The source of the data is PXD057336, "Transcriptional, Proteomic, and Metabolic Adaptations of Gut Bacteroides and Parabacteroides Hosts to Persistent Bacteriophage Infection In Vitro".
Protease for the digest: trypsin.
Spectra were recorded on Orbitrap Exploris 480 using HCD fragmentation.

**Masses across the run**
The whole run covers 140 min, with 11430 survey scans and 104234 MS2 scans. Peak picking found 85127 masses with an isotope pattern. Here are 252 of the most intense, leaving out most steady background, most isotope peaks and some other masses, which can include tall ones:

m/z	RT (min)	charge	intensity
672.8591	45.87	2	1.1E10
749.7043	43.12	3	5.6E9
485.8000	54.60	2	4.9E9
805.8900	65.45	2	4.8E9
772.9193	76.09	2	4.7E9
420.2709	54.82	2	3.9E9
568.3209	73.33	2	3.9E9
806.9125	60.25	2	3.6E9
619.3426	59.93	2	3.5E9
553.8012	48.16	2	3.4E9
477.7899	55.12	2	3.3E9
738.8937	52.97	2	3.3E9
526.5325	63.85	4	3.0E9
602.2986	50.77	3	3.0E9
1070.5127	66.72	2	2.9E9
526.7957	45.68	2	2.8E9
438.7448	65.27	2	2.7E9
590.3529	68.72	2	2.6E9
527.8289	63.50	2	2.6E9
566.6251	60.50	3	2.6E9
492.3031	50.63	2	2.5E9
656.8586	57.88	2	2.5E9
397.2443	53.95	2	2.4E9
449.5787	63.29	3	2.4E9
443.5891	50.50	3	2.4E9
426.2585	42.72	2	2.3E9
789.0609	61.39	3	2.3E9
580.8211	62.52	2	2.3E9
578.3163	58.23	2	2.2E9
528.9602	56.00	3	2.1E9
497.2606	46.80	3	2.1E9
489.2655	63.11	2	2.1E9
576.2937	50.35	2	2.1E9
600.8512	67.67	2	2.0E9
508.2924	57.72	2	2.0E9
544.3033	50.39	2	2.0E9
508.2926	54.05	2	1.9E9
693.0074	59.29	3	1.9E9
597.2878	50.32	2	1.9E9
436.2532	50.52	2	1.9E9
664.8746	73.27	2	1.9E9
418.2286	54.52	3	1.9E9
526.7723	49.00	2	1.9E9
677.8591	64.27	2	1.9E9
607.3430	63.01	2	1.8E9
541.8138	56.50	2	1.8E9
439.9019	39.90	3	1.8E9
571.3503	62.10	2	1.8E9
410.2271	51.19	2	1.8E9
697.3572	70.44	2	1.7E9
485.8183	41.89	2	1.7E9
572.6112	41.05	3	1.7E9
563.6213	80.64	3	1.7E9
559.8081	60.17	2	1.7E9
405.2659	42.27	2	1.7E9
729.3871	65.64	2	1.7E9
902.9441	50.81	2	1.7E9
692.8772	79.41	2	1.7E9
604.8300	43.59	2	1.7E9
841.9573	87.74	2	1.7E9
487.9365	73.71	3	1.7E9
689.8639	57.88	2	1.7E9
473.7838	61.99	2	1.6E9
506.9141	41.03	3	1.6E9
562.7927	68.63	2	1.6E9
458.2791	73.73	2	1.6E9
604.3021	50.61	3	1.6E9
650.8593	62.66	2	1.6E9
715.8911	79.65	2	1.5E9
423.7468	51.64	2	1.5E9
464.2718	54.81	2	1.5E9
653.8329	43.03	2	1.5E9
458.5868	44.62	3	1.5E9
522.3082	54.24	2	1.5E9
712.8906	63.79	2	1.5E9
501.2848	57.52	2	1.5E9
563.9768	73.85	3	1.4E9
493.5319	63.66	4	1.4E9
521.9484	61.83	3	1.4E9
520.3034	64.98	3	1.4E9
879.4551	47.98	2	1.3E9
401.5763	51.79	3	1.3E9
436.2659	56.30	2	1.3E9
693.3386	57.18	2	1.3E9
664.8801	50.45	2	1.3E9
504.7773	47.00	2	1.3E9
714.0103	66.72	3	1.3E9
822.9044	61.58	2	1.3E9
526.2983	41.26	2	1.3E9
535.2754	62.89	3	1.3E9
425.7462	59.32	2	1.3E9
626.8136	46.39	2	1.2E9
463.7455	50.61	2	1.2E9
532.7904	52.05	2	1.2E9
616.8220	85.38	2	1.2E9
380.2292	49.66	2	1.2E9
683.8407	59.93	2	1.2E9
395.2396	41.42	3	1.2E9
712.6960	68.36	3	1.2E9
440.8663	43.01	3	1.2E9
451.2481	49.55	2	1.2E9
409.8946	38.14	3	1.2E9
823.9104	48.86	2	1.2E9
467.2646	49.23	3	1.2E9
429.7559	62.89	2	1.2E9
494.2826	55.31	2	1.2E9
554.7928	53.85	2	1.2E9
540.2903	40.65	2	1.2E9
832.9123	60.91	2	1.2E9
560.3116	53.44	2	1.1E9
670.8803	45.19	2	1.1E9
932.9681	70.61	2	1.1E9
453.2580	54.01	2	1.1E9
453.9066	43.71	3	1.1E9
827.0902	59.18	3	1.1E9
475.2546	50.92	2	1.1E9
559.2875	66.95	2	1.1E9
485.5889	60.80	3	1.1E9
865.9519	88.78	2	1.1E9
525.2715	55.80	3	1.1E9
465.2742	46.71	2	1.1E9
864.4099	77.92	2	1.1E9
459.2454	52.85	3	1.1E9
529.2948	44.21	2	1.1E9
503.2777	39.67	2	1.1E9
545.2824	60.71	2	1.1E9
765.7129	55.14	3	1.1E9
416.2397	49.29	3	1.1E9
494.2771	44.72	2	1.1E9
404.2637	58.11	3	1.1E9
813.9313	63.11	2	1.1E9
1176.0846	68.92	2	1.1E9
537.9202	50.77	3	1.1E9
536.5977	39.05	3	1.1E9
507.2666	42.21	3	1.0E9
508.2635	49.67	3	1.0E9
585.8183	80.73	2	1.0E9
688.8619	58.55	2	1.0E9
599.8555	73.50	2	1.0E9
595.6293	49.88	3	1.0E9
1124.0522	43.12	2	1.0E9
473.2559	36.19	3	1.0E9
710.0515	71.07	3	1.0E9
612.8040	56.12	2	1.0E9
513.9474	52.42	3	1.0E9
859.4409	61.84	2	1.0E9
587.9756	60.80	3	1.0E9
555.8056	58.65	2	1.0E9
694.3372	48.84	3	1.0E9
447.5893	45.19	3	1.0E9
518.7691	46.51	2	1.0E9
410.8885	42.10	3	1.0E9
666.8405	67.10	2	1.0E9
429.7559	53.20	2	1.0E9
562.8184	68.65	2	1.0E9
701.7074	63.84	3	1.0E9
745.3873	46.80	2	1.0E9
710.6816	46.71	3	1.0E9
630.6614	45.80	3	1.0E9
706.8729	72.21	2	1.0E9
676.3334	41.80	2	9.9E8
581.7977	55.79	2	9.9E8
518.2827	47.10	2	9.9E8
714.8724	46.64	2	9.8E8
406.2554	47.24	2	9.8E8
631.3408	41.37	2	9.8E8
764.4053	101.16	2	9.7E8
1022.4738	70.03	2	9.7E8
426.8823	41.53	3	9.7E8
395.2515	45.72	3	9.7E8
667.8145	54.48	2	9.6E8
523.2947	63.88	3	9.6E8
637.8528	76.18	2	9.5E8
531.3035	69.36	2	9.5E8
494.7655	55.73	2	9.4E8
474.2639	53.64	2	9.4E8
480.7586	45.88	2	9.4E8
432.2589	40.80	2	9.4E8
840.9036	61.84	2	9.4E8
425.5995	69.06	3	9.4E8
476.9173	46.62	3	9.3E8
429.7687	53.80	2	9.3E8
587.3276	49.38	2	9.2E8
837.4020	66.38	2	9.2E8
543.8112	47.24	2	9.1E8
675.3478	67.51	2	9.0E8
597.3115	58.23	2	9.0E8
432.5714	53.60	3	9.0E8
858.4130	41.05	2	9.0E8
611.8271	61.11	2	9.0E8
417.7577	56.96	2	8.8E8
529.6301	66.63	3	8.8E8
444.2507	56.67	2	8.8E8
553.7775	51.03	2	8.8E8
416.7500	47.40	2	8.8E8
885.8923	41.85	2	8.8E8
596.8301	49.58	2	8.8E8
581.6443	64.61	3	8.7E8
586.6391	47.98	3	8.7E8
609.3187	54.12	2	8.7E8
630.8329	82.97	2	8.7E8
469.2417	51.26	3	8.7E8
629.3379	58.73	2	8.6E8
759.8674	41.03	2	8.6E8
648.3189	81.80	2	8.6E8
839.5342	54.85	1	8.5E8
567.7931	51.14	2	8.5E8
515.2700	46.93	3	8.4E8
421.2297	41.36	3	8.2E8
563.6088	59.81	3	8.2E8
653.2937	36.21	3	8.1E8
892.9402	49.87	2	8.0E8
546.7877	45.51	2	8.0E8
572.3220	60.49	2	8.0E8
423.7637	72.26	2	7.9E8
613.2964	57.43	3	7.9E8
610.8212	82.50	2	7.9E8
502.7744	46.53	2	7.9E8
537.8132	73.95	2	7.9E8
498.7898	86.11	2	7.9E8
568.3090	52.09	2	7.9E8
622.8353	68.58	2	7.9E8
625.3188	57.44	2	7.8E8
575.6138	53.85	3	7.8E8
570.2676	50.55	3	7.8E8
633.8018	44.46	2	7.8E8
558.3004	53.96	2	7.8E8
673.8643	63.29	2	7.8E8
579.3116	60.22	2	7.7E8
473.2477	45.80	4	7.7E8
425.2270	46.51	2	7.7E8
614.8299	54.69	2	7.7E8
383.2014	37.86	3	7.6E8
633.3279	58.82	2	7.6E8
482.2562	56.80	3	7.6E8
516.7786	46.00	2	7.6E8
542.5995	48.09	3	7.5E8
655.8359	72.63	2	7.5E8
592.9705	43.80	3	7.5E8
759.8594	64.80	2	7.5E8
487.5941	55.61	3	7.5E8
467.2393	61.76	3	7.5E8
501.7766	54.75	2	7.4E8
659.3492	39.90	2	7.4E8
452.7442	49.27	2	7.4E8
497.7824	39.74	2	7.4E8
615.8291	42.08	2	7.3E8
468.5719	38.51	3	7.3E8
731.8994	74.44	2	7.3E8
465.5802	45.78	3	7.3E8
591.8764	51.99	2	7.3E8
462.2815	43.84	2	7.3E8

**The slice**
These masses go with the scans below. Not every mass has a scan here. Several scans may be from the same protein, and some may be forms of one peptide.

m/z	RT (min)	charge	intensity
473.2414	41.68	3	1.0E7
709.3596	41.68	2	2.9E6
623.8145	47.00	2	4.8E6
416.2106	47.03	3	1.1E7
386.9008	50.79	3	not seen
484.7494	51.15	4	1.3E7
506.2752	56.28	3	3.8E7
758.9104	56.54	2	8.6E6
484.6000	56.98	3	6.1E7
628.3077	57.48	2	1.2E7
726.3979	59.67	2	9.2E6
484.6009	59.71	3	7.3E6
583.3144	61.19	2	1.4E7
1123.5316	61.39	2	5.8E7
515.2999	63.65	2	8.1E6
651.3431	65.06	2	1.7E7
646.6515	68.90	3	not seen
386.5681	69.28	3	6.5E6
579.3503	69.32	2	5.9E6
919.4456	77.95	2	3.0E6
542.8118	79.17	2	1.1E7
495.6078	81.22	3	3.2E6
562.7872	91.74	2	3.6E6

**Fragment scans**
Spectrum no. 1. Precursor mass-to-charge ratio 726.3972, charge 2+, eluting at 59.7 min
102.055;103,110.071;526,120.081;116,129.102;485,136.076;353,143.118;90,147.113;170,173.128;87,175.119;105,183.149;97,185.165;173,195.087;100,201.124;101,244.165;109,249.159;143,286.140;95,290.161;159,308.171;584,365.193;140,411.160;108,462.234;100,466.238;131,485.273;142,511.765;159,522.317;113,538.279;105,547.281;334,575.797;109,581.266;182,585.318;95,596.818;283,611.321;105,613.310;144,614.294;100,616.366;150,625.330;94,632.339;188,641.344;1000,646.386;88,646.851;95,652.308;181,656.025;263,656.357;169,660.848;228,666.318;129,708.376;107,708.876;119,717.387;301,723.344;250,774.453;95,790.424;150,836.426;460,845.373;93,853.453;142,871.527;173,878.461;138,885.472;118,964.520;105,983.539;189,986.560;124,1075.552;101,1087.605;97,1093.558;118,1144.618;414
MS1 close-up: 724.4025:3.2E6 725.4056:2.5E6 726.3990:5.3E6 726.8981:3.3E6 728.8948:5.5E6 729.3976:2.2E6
Fragment annotation: y6 = 616.366, y9 +AAL = 871.527, y10 +N(deam) = 986.560, y11 +T = 1087.605, y12 +G = 1144.618, y13 2+ +H = 641.344, b3 +AVH = 308.171, b4 +G = 365.193, b5 +T = 466.238, b6 +N(deam) = 581.266, b7 +A = 652.308, b8 +A = 723.344, b9 +L = 836.426, b10 +K = 964.520, b11 +E = 1093.558, b11 2+ = 547.281, b12 2+ +V = 596.818, b13 2+ +G = 625.330, b14 2+ +A = 660.848, y13-H2O 2+ = 632.339, b3-H2O = 290.161, b11-H2O = 1075.552, b11-H2O 2+ = 538.279, a2 = 143.118, precursor-H2O 2+ = 717.387, int(HG) = 195.087, int(EVG) = 286.140, int(HGTN(deam)) = 411.160, immonium E = 102.055, immonium H = 110.071
Potential peptides:
1) AVHGTN(deam)AALKEVGAL	99%

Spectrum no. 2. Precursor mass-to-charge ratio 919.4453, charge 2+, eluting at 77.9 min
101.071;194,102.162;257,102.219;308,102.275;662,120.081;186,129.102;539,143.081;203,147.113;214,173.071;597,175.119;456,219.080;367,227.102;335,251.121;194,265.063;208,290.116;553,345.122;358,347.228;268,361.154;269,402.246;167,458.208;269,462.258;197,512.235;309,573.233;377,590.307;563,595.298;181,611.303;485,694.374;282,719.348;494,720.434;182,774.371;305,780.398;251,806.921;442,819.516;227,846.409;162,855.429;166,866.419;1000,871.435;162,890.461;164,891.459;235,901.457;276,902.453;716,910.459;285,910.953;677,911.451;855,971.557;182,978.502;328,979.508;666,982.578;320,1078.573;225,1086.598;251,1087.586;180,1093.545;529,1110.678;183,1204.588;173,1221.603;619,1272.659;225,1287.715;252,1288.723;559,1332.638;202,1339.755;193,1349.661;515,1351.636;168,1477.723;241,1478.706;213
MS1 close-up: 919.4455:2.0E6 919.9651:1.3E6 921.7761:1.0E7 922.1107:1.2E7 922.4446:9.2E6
Fragment annotation: y1 +R = 175.119, y3 +NI = 402.246, y5 +GM = 590.307, y6 +E = 719.348, y7 +F = 866.419, y8 +I = 979.508, y9 +N = 1093.545, y10 +Q = 1221.603, y10 2+ = 611.303, y11 +Q = 1349.661, y12 +Q = 1477.723, b2 +SM = 219.080, b3 +A = 290.116, b4 +A = 361.154, y10-NH3 = 1204.588, y11-NH3 = 1332.638, immonium Q = 101.071, immonium F = 120.081
Potential peptides:
1) SMAAQQQNIFEGMNIR	90%

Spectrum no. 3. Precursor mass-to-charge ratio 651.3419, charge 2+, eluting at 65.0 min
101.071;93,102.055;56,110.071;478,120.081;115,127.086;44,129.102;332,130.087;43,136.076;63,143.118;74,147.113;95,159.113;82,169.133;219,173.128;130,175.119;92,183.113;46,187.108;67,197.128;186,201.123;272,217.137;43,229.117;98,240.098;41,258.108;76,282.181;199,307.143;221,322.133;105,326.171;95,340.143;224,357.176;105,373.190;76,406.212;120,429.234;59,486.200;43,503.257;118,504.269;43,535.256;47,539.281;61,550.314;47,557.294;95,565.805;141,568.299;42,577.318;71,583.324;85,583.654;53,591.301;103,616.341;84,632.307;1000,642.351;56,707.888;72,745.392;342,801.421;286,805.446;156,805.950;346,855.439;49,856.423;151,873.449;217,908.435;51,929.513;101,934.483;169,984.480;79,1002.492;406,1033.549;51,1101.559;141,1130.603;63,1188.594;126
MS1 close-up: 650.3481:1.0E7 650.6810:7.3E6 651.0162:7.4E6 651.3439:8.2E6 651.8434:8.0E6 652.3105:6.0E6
Fragment annotation: y1 +K = 147.113, y2 +C(cam) = 307.143, y3 +V = 406.212, y4 +E = 535.256, y5 +P = 632.307, y6 +L = 745.392, y7 +Q = 873.449, y8 +E = 1002.492, y9 +V = 1101.559, y10 +S = 1188.594, b2 +LS = 201.123, b4 +VE = 429.234, b5 +Q = 557.294, y1-H2O = 129.102, y1-NH3 = 130.087, y7-H2O = 855.439, y7-NH3 = 856.423, y8-H2O = 984.480, b2-H2O = 183.113, b3-H2O = 282.181, b5-H2O = 539.281, a2 = 173.128, int(SV-CO) = 159.113, int(SV) = 187.108, int(VE) = 229.117, int(EQ-H2O) = 240.098, int(EQ) = 258.108, int(PEV) = 326.171, int(VEQ) = 357.176, int(PEVC(cam)) = 486.200, immonium Q = 101.071, immonium E = 102.055
Potential peptides:
1) LSVEQLPEVC(cam)K	99%
Probably mixed in: AMHPVLEELKGQIGEAAR, charge 3, m/z 650.35; its peaks: y1 = 175.119, b3 = 340.143, y5 = 503.257, y6 = 616.341, y8 = 801.421, y9 = 929.513

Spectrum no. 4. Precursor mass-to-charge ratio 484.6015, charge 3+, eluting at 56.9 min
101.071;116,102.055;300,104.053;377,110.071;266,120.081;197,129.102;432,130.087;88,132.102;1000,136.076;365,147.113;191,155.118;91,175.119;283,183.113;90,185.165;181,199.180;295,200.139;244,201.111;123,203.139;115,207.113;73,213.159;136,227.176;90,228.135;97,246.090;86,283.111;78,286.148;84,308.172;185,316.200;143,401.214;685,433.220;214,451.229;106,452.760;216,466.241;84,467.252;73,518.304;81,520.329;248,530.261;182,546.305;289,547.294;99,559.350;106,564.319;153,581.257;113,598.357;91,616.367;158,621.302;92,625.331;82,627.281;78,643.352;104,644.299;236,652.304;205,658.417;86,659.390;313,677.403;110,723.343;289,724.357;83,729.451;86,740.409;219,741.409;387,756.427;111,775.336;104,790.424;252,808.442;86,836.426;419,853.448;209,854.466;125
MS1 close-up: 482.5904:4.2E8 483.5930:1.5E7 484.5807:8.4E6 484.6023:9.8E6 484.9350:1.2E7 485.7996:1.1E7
The same neutral mass as scan 1, in a different charge state, but 3 min earlier. The peaks in common include that scan's b3, b5, b7, b8, b9, b13 2+ and y6.
Fragment annotation: y1 +L = 132.102, y2 +A = 203.139, y6 = 616.367, y7 +L = 729.451, b3 +AVH = 308.172, b5 +GT = 466.241, b7 +N(deam)A = 652.304, b8 +A = 723.343, b9 +L = 836.426, b13 2+ = 625.331, y6-H2O = 598.357, int(VGA) = 228.135, immonium E = 102.055, immonium H = 110.071
Potential peptides:
1) AVHGTN(deam)AALKEVGAL	98%

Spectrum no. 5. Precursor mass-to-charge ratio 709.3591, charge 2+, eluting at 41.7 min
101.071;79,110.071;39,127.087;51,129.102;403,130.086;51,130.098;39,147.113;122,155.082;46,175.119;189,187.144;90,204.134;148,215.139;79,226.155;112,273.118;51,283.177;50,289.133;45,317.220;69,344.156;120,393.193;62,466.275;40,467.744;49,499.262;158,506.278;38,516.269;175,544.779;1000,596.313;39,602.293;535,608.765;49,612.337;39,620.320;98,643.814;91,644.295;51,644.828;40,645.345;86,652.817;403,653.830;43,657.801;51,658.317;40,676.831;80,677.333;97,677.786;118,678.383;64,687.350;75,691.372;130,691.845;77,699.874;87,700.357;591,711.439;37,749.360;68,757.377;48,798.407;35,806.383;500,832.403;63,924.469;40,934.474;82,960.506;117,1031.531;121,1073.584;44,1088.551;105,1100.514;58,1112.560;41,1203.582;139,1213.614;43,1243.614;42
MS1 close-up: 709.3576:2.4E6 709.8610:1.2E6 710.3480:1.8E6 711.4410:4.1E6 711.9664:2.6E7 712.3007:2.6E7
Fragment annotation: y1 +R = 175.119, y3 +SM = 393.193, y4 +L = 506.278, y5 +N = 620.320, y6 +E = 749.360, y7 +G = 806.383, y8 +K = 934.474, y8 2+ = 467.744, y9 +P = 1031.531, y9 2+ = 516.269, y10 +G = 1088.551, y10 2+ = 544.779, y11 +D = 1203.582, y11 2+ = 602.293, y12 2+ +T = 652.817, b2 +LT = 215.139, b6 = 612.337, b8 +GE = 798.407, b11 +NLS = 1112.560, y2-NH3 = 289.133, y12-H2O 2+ = 643.814, a2 = 187.144, precursor-H2O 2+ = 700.357, int(GP-CO) = 127.087, int(GP) = 155.082, int(PK) = 226.155, int(GPK) = 283.177
Potential peptides:
1) LTDGPKGENLSMR	99%

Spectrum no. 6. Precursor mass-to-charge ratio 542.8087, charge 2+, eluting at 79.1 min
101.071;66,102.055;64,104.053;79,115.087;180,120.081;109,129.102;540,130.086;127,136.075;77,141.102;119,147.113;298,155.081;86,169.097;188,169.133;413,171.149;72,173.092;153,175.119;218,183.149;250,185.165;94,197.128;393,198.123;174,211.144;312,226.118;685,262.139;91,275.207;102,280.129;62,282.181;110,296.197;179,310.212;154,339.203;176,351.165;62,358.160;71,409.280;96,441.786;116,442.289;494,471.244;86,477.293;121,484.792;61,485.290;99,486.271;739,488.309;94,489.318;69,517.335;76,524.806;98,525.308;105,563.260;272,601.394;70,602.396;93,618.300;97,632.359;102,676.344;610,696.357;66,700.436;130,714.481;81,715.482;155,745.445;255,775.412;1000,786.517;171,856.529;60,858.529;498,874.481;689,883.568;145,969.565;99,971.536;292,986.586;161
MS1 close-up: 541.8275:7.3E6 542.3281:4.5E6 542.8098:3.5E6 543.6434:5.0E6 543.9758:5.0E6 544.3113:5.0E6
Fragment annotation: y1 +R = 175.119, y4 +C(cam)LD = 563.260, y5 +L = 676.344, y6 +V = 775.412, y7 +V = 874.481, y8 +P = 971.536, y8 2+ = 486.271, b2 +LP = 211.144, b3 +V = 310.212, b4 +V = 409.280, a2 = 183.149, int(PVV) = 296.197
Potential peptides:
1) LPVVLC(cam)LDR	90%

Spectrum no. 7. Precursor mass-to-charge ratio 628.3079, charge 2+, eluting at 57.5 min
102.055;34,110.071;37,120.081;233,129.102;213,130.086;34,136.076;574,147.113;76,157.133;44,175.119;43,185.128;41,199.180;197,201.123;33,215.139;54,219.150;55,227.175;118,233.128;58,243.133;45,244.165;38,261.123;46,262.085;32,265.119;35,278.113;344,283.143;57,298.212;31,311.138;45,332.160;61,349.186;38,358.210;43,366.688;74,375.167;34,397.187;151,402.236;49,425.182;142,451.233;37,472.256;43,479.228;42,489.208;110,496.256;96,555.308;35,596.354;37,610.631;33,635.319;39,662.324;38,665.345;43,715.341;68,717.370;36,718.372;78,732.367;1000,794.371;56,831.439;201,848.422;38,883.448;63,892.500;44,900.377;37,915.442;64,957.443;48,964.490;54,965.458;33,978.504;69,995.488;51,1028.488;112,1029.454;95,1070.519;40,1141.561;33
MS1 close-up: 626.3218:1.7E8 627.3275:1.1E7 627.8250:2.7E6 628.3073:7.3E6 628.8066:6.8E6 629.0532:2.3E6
Fragment annotation: y1 +K = 147.113, y2 +P = 244.165, y3 +N = 358.210, y4 +N = 472.256, y5 +Y = 635.319, y6 +P = 732.367, y6 2+ = 366.688, y7 +V = 831.439, y8 +F = 978.504, y9 +Y = 1141.561, b3 +GGY = 278.113, b4 +F = 425.182, y1-H2O = 129.102, y1-NH3 = 130.086, y6-NH3 = 715.341, a4 = 397.187, int(PY-CO) = 233.128, int(PY) = 261.123, int(YF-CO) = 283.143, int(YF) = 311.138, int(PYN) = 375.167, int(PYNN) = 489.208, immonium F = 120.081, immonium Y = 136.076
Potential peptides:
1) GGYFVPYNNPK	99%

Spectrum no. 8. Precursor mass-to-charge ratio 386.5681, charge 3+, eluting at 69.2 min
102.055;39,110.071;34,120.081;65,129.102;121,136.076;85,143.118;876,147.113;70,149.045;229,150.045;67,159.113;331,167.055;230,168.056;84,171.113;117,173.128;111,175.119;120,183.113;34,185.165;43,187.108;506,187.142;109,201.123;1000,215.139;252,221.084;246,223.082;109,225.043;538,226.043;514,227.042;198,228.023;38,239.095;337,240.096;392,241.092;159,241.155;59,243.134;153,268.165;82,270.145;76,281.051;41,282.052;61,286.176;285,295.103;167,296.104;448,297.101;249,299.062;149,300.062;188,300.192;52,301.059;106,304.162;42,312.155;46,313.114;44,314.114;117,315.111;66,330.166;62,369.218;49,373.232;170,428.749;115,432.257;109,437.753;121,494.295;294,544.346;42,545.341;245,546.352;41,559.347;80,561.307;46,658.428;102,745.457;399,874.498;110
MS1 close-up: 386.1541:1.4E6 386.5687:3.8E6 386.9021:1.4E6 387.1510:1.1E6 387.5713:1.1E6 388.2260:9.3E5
Fragment annotation: y1 +R = 175.119, y2 +E = 304.162, y3 +K = 432.257, y4 +I = 545.341, y5 +I = 658.428, y6 +S = 745.457, y6 2+ = 373.232, y7 +E = 874.498, y7 2+ = 437.753, y8 2+ +L = 494.295, b2 +GI = 171.113, y7-H2O 2+ = 428.749, a2 = 143.118, int(LES-H2O) = 312.155, int(LES) = 330.166, immonium E = 102.055
Potential peptides:
1) GILESIIKER	99%

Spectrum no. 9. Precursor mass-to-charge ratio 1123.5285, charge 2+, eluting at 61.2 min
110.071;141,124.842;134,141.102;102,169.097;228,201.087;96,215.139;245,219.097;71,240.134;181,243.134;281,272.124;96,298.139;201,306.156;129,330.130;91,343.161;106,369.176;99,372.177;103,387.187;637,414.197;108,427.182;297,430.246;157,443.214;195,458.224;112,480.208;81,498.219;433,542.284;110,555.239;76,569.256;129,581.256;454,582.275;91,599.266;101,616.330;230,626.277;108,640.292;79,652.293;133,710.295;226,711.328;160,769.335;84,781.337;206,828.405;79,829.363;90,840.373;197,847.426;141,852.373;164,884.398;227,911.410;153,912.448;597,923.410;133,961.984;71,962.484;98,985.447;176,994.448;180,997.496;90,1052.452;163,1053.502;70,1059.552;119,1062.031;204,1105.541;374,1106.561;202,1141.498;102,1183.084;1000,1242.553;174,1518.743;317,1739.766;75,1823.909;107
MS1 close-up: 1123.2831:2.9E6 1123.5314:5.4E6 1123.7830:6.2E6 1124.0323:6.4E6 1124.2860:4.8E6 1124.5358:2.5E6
Fragment annotation: none made
Potential peptides: none found

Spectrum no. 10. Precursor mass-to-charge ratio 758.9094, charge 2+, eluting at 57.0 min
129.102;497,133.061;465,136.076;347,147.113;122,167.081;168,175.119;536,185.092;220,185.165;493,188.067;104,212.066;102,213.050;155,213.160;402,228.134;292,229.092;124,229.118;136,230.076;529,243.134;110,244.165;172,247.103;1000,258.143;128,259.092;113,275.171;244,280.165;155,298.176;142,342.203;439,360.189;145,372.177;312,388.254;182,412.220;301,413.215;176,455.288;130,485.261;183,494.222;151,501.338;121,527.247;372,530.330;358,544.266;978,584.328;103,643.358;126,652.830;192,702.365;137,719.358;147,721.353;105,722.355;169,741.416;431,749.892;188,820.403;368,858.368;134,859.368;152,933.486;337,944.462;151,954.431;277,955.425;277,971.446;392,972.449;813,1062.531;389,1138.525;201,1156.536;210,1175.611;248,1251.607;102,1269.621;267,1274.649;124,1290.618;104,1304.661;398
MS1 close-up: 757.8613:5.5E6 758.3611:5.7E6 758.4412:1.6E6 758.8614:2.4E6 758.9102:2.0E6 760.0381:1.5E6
Fragment annotation: y1 +K = 147.113, y6 = 719.358, y7 +T = 820.403, y8 +L = 933.486, y9 +E = 1062.531, y10 +L = 1175.611, y11 +E = 1304.661, y11 2+ = 652.830, y12 2+ +V = 702.365, b2 +IV = 213.160, b3 +E = 342.203, b4 +L = 455.288, b5 +E = 584.328, y1-H2O = 129.102, y2-H2O = 258.143, a2 = 185.165, int(ELE) = 372.177, int(ELEL) = 485.261
Potential peptides:
1) IVELELTADEKEK	99%
Probably mixed in: YSKDYSNLPSINN, charge 2, m/z 757.86; its peaks: y1 = 133.061, y2 = 247.103, y3 = 360.189, b4 = 494.222, b7 = 858.368, b8 = 971.446

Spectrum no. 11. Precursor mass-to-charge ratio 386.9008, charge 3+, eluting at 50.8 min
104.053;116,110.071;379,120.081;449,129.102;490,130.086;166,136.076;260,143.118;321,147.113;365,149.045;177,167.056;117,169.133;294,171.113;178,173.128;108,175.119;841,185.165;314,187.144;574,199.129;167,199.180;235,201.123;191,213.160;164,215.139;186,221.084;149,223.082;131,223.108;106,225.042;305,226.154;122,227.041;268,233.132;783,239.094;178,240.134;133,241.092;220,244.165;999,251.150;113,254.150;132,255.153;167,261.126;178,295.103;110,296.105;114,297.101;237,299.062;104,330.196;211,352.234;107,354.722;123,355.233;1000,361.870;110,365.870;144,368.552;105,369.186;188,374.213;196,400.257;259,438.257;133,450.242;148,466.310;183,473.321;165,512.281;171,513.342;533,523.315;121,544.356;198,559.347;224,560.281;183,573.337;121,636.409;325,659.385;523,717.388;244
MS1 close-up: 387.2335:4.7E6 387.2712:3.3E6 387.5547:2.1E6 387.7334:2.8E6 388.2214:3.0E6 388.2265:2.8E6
Fragment annotation: y1 +K = 147.113, y4 +GIR = 473.321, y6 +ED = 717.388, y1-H2O = 129.102, y1-NH3 = 130.086, a2 = 199.180
Potential peptides:
1) IITIEDGIRK with an M+1 precursor	45%
2) IGLDTRISRK	10%

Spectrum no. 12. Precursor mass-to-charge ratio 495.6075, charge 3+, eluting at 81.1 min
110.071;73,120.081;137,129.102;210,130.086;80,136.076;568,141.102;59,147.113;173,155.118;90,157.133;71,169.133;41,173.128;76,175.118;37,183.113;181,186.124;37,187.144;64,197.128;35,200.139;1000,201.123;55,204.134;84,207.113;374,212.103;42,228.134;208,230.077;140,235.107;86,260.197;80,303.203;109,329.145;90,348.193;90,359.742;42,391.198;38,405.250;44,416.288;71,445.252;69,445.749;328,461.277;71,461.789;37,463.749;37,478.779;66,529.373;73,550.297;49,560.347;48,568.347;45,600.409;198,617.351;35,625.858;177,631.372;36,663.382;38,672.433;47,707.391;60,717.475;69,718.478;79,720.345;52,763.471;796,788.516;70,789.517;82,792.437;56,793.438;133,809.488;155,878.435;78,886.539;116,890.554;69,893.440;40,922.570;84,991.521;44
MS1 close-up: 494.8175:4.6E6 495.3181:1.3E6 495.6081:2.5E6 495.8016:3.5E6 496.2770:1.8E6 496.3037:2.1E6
Fragment annotation: y1 +K = 147.113, y2 +L = 260.197, y3 2+ +I = 187.144, y6 +DIA = 672.433, y7 +H = 809.488, y7 2+ = 405.250, y8 +I = 922.570, y8 2+ = 461.789, y10 2+ +NV = 568.347, y11 2+ +D = 625.858, y12 2+ +Y = 707.391, b2 +AY = 235.107, y1-H2O = 129.102, y1-NH3 = 130.086, y11-NH3 2+ = 617.351, a2 = 207.113, int(DNV) = 329.145, immonium H = 110.071, immonium Y = 136.076
Potential peptides:
1) AYDNVIHDIAILK	99%

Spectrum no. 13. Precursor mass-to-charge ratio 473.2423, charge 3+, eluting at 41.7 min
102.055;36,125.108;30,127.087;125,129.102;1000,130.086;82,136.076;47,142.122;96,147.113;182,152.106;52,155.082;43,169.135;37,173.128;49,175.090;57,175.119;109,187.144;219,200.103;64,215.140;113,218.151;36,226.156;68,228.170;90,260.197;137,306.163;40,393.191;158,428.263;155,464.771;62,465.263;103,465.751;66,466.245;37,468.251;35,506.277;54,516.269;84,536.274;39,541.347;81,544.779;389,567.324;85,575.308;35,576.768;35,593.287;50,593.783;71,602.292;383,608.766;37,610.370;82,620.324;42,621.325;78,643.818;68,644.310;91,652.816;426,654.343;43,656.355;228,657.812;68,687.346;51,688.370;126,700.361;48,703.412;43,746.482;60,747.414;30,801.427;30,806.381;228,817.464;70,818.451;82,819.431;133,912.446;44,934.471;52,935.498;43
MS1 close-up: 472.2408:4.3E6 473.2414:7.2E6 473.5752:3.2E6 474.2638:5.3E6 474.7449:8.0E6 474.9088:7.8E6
Same neutral mass as scan 5, in a different charge state and at about the same time. The peaks in common include that scan's y4, y5, y7, y8, y9 2+, y10 2+, y11 2+ and y12 2+.
Fragment annotation: y1 +R = 175.119, y2 +M = 306.163, y3 +S = 393.191, y4 +L = 506.277, y5 +N = 620.324, y7 +GE = 806.381, y8 +K = 934.471, y9 2+ +P = 516.269, y10 2+ +G = 544.779, y11 2+ +D = 602.292, y12 2+ +T = 652.816, b2 +LT = 215.140, b9 = 912.446, y11-H2O 2+ = 593.287, y11-NH3 2+ = 593.783, y12-H2O 2+ = 643.818, y12-NH3 2+ = 644.310, a2 = 187.144, immonium E = 102.055
Potential peptides:
1) LTDGPKGENLSMR	99%

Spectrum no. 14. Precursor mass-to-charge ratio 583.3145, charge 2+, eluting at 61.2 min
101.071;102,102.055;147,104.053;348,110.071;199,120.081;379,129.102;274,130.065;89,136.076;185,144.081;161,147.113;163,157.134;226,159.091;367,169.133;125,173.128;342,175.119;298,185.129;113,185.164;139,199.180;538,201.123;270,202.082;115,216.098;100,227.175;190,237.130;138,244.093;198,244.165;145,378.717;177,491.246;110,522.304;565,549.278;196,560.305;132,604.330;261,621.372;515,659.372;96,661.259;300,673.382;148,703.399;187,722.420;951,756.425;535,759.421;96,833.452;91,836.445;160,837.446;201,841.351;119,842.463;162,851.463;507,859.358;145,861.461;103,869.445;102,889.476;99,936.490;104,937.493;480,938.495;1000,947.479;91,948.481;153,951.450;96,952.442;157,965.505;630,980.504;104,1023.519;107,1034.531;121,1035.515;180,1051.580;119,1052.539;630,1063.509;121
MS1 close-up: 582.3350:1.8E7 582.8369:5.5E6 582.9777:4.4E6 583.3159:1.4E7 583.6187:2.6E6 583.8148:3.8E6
Fragment annotation: y1 +R = 175.119, y4 +SFI = 522.304, y5 +V = 621.372, y6 +T = 722.420, y7 +E = 851.463, y8 +N = 965.505, y9 +S = 1052.539, b2 +LS = 201.123, y7-H2O = 833.452, y8-NH3 = 948.481, y9-H2O = 1034.531, y9-NH3 = 1035.515, a2 = 173.128, immonium E = 102.055, immonium F = 120.081
Potential peptides:
1) LSNETVSFIR	99%
Probably mixed in: MREEDPTWVIEQSK, charge 3, m/z 583.28; its peaks: y1 = 147.113, y4 = 491.246, y5 = 604.330, b5 = 661.259, y6 = 703.399, b7 = 859.358, y7 = 889.476

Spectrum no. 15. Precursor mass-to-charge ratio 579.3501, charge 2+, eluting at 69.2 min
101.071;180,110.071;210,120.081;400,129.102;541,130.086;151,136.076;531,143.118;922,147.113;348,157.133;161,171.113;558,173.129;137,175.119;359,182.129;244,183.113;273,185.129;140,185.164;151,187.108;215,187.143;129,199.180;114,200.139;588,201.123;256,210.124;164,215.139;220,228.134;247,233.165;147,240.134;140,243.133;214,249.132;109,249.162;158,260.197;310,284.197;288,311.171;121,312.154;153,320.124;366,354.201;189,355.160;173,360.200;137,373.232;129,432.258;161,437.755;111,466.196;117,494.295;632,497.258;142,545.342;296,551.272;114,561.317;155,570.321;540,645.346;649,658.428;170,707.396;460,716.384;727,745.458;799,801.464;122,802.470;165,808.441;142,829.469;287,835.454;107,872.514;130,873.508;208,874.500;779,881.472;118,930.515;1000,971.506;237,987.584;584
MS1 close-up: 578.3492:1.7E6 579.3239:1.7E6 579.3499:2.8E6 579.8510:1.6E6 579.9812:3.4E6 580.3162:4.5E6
Same neutral mass as scan 8, in a different charge state and at about the same time. Shared peaks include scan 8's y3, y4, y5, y6, y6 2+, y7, y7 2+ and y8 2+.
Fragment annotation: y1 +R = 175.119, y3 +KE = 432.258, y4 +I = 545.342, y5 +I = 658.428, y6 +S = 745.458, y6 2+ = 373.232, y7 +E = 874.500, y7 2+ = 437.755, y8 +L = 987.584, y8 2+ = 494.295, b2 +GI = 171.113, b3 +L = 284.197, a2 = 143.118
Potential peptides:
1) GILESIIKER	99%

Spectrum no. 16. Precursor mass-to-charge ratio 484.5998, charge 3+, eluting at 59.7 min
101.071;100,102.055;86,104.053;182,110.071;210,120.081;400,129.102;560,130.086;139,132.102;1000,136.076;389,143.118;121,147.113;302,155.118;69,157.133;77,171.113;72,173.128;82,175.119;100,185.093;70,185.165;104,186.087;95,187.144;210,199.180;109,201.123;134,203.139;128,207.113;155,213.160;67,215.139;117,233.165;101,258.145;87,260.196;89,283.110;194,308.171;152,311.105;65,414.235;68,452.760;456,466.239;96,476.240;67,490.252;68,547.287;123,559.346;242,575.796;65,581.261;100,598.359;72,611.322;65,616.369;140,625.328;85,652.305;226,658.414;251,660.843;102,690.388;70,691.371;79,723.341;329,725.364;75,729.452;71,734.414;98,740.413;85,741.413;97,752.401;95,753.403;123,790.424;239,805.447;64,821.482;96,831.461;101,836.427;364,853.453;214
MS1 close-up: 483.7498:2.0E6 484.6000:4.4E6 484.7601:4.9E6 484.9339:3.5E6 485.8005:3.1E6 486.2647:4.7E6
The same neutral mass as scan 1, at another charge and at about the same time. Recurring here: scan 1's b6, b7, b8, b9, b11 2+, b13 2+, b14 2+ and y6.
Fragment annotation: y1 +L = 132.102, y2 +A = 203.139, y6 = 616.369, y7 +L = 729.452, b2 +AV = 171.113, b3 +H = 308.171, b5 +GT = 466.239, b6 +N(deam) = 581.261, b7 +A = 652.305, b8 +A = 723.341, b9 +L = 836.427, b11 2+ +KE = 547.287, b13 2+ +VG = 625.328, b14 2+ +A = 660.843, y6-H2O = 598.359, a2 = 143.118, int(KEVG) = 414.235, immonium E = 102.055, immonium H = 110.071
Potential peptides:
1) AVHGTN(deam)AALKEVGAL	98%

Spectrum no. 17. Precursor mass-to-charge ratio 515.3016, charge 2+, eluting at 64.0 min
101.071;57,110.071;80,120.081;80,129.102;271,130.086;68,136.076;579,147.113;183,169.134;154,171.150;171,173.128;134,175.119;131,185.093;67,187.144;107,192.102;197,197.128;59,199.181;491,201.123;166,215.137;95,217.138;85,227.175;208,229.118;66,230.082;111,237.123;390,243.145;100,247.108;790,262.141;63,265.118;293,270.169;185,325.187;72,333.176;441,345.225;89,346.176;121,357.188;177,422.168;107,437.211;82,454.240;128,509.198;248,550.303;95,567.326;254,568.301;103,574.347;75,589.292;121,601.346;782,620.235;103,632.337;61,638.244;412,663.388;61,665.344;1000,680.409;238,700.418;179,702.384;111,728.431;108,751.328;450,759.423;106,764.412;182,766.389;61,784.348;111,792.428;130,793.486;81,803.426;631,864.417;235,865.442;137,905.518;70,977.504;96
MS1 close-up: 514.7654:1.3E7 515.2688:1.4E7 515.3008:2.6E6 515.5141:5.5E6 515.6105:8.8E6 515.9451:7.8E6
Fragment annotation: y1 +R = 175.119, y3 +LG = 345.225, y5 +DE = 589.292, y6 +L = 702.384, y7 +T = 803.426, b2 +IL = 227.175, a2 = 199.181
Potential peptides:
1) ILTLDELGR	65%
2) IITIEDGIR	10%
Probably mixed in: NKNPLIILESC(cam)DK, charge 3, m/z 515.28; its peaks: y1 = 147.113, b2 = 243.145, y2 = 262.141, b3 = 357.188, y3 = 422.168, b4 = 454.240, b5 = 567.326, y5 = 638.244, b6 = 680.409, y6 = 751.328, y7 = 864.417, y8 = 977.504

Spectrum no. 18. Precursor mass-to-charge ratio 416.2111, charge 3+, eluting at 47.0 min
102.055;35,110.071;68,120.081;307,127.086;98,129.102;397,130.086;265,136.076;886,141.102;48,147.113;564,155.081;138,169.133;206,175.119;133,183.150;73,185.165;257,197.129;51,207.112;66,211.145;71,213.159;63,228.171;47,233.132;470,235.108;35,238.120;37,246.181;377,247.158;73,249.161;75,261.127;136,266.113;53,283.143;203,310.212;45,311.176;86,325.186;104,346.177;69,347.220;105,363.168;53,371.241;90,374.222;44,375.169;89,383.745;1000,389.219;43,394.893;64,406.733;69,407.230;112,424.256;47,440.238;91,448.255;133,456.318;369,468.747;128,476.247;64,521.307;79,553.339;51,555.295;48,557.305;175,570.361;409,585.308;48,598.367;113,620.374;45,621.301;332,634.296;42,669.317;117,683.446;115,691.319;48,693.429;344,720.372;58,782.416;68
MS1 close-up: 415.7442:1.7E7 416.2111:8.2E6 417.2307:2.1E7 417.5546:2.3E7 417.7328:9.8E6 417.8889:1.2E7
Fragment annotation: y1 +K = 147.113, y2 +V = 246.181, y7 = 782.416, y8 2+ +P = 440.238, y9 2+ +G = 468.747, y1-H2O = 129.102, y1-NH3 = 130.086, y2-H2O = 228.171, a2 = 283.143, int(PIN) = 325.186, int(PINGHD) = 634.296, immonium H = 110.071, immonium F = 120.081, immonium Y = 136.076
Potential peptides:
1) YFGPINGHDVK	99%
Probably mixed in: M(ox)INPIVK, charge 2, m/z 415.74; its peaks: b2 = 261.127, b3 = 375.169, y4 = 456.318, y5 = 570.361, b5 = 585.308, y6 = 683.446

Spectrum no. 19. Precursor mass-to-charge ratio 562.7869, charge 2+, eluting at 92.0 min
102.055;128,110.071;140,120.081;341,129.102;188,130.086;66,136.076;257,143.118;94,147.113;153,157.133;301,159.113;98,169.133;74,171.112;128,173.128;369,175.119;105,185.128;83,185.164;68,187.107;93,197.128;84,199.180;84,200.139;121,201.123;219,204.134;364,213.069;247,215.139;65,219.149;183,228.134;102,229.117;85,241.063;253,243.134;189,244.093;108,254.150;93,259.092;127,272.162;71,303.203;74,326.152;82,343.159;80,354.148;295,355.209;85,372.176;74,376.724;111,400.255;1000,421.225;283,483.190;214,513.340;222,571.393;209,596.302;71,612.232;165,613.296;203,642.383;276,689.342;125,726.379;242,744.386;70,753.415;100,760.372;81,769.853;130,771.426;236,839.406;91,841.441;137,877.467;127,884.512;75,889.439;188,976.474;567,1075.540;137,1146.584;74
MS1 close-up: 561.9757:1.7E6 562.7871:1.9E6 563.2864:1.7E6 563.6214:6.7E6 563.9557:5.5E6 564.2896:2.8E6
Fragment annotation: y1 +K = 147.113, y2 +G = 204.134, y3 +V = 303.203, y4 +P = 400.255, y5 +I = 513.340, y6 +E = 642.383, y7 +E = 771.426, y8 +L = 884.512, b2 +C(pyrocam)P = 241.063, b3 +L = 354.148, b4 +E = 483.190, b5 +E = 612.232, y1-H2O = 129.102, y1-NH3 = 130.086, y2-NH3 = 187.107, y7-H2O = 753.415, a2 = 213.069, a3 = 326.152, int(PVG) = 254.150, int(LEE) = 372.176, immonium E = 102.055
Potential peptides:
1) C(pyrocam)PLEEIPVGK	75%

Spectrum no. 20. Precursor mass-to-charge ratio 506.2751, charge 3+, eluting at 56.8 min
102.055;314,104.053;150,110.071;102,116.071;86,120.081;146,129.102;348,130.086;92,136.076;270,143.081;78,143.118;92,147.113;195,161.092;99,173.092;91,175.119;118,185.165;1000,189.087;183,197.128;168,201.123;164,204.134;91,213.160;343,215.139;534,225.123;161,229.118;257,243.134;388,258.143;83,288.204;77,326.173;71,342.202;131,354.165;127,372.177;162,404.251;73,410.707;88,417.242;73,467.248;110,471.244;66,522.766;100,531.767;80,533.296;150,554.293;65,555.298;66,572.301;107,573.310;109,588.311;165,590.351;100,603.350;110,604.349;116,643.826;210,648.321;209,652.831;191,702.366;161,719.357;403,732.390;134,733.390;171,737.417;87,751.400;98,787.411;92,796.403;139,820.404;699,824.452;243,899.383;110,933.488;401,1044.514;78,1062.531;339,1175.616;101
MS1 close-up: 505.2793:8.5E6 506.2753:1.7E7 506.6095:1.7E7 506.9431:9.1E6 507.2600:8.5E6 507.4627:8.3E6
Same neutral mass as scan 10, at another charge and at about the same time. Recurring here: that scan's y1, y6, y7, y8, y9, y10, y11 2+ and y12 2+.
Fragment annotation: y1 +K = 147.113, y3 +KE = 404.251, y4 +E = 533.296, y5 +D = 648.321, y6 +A = 719.357, y7 +T = 820.404, y7 2+ = 410.707, y8 +L = 933.488, y8 2+ = 467.248, y9 +E = 1062.531, y9 2+ = 531.767, y10 +L = 1175.616, y10 2+ = 588.311, y11 2+ +E = 652.831, y12 2+ +V = 702.366, b2 +IV = 213.160, b3 +E = 342.202, y1-H2O = 129.102, y1-NH3 = 130.086, y2-H2O = 258.143, y9-H2O = 1044.514, y9-H2O 2+ = 522.766, y11-H2O 2+ = 643.826, a2 = 185.165, int(TA) = 173.092, int(LT-H2O) = 197.128, int(VE-CO) = 201.123, int(LT) = 215.139, int(EL-H2O) = 225.123, int(VE) = 229.118, int(EL) = 243.134, int(ELE-H2O) = 354.165, int(ELE) = 372.177, int(VELE) = 471.244, immonium E = 102.055
Potential peptides:
1) IVELELTADEKEK	99%

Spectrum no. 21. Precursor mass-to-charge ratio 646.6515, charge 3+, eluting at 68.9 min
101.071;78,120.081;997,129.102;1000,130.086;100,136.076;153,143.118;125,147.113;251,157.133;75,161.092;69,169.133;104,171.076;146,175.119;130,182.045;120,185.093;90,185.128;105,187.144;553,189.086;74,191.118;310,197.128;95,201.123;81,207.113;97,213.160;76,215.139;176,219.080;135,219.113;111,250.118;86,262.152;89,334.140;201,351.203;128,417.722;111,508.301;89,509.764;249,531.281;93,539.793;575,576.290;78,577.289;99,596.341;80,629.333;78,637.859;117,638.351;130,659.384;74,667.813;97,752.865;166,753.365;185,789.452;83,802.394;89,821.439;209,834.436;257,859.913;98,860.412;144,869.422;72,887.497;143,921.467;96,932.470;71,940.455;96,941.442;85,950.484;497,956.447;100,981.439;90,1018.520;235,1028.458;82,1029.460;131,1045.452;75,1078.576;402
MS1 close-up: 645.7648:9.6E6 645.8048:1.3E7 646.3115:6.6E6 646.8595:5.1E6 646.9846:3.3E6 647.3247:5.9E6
Fragment annotation: y1 +K = 147.113, y9 = 869.422, y10 +A = 940.455, y14 2+ = 667.813, y16 2+ +GI = 752.865, y17 2+ +V = 802.394, y18 2+ +D = 859.913, b2 +AF = 219.113, b3 +D = 334.140, b9 = 860.412, y1-H2O = 129.102, y1-NH3 = 130.086, y2-NH3 = 201.123, a2 = 191.118, immonium F = 120.081, y16 2+ iso1 = 753.365
Potential peptides:
1) AFDVGIAEGHAATFSGGMAK with an M+1 precursor	90%

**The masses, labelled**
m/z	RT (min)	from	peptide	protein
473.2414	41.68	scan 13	LTDGPKGENLSMR	Sulfatase (A0AAQ0LLQ0)
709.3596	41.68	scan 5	LTDGPKGENLSMR	Sulfatase (A0AAQ0LLQ0)
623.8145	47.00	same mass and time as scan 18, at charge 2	YFGPINGHDVK	dxs
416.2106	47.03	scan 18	YFGPINGHDVK	dxs
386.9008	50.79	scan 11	IITIEDGIRK with an M+1 precursor (only a guess)	dxs, if the peptide is right
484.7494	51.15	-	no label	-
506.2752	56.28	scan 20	IVELELTADEKEK	mdh
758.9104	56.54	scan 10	IVELELTADEKEK	mdh
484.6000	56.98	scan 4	AVHGTN(deam)AALKEVGAL	mdh
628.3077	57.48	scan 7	GGYFVPYNNPK	Sulfatase (A0AAQ0LLQ0)
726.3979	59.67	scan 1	AVHGTN(deam)AALKEVGAL	mdh
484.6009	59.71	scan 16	AVHGTN(deam)AALKEVGAL	mdh
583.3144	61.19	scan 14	LSNETVSFIR	Sulfatase (A0AAQ0LLQ0)
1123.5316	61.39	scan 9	no label	-
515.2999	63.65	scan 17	ILTLDELGR (uncertain)	-
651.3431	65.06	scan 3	LSVEQLPEVC(cam)K	dxs
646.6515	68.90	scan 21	AFDVGIAEGHAATFSGGMAK with an M+1 precursor	dxs
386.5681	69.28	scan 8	GILESIIKER	dxs
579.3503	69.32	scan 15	GILESIIKER	dxs
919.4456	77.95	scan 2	SMAAQQQNIFEGMNIR	dxs
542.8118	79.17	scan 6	LPVVLC(cam)LDR	dxs
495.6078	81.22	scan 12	AYDNVIHDIAILK	dxs
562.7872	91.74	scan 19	C(pyrocam)PLEEIPVGK (uncertain)	dxs, if the peptide is right

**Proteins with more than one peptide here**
- Scans 1, 4, 10, 16 and 20: 2 peptides of Malate dehydrogenase (mdh, A0A412NWD7, Bacteroides intestinalis). These scans cover residues 280-292 and 299-313 of its 313 residues.
- Scans 2, 3, 6, 8, 12, 15, 18 and 21: 7 peptides of 1-deoxy-D-xylulose-5-phosphate synthase (dxs, A0A6N2WEF8, Bacteroides intestinalis). These scans cover residues 23-33, 240-266, 371-390, 407-428 and 625-634 of its 634 residues. Scans 11 and 19 may belong here too.
- Scans 5, 7, 13 and 14: 3 peptides of Sulfatase (DWX27_13955, A0AAQ0LLQ0, Bacteroides intestinalis). These scans cover residues 182-215 of its 534 residues.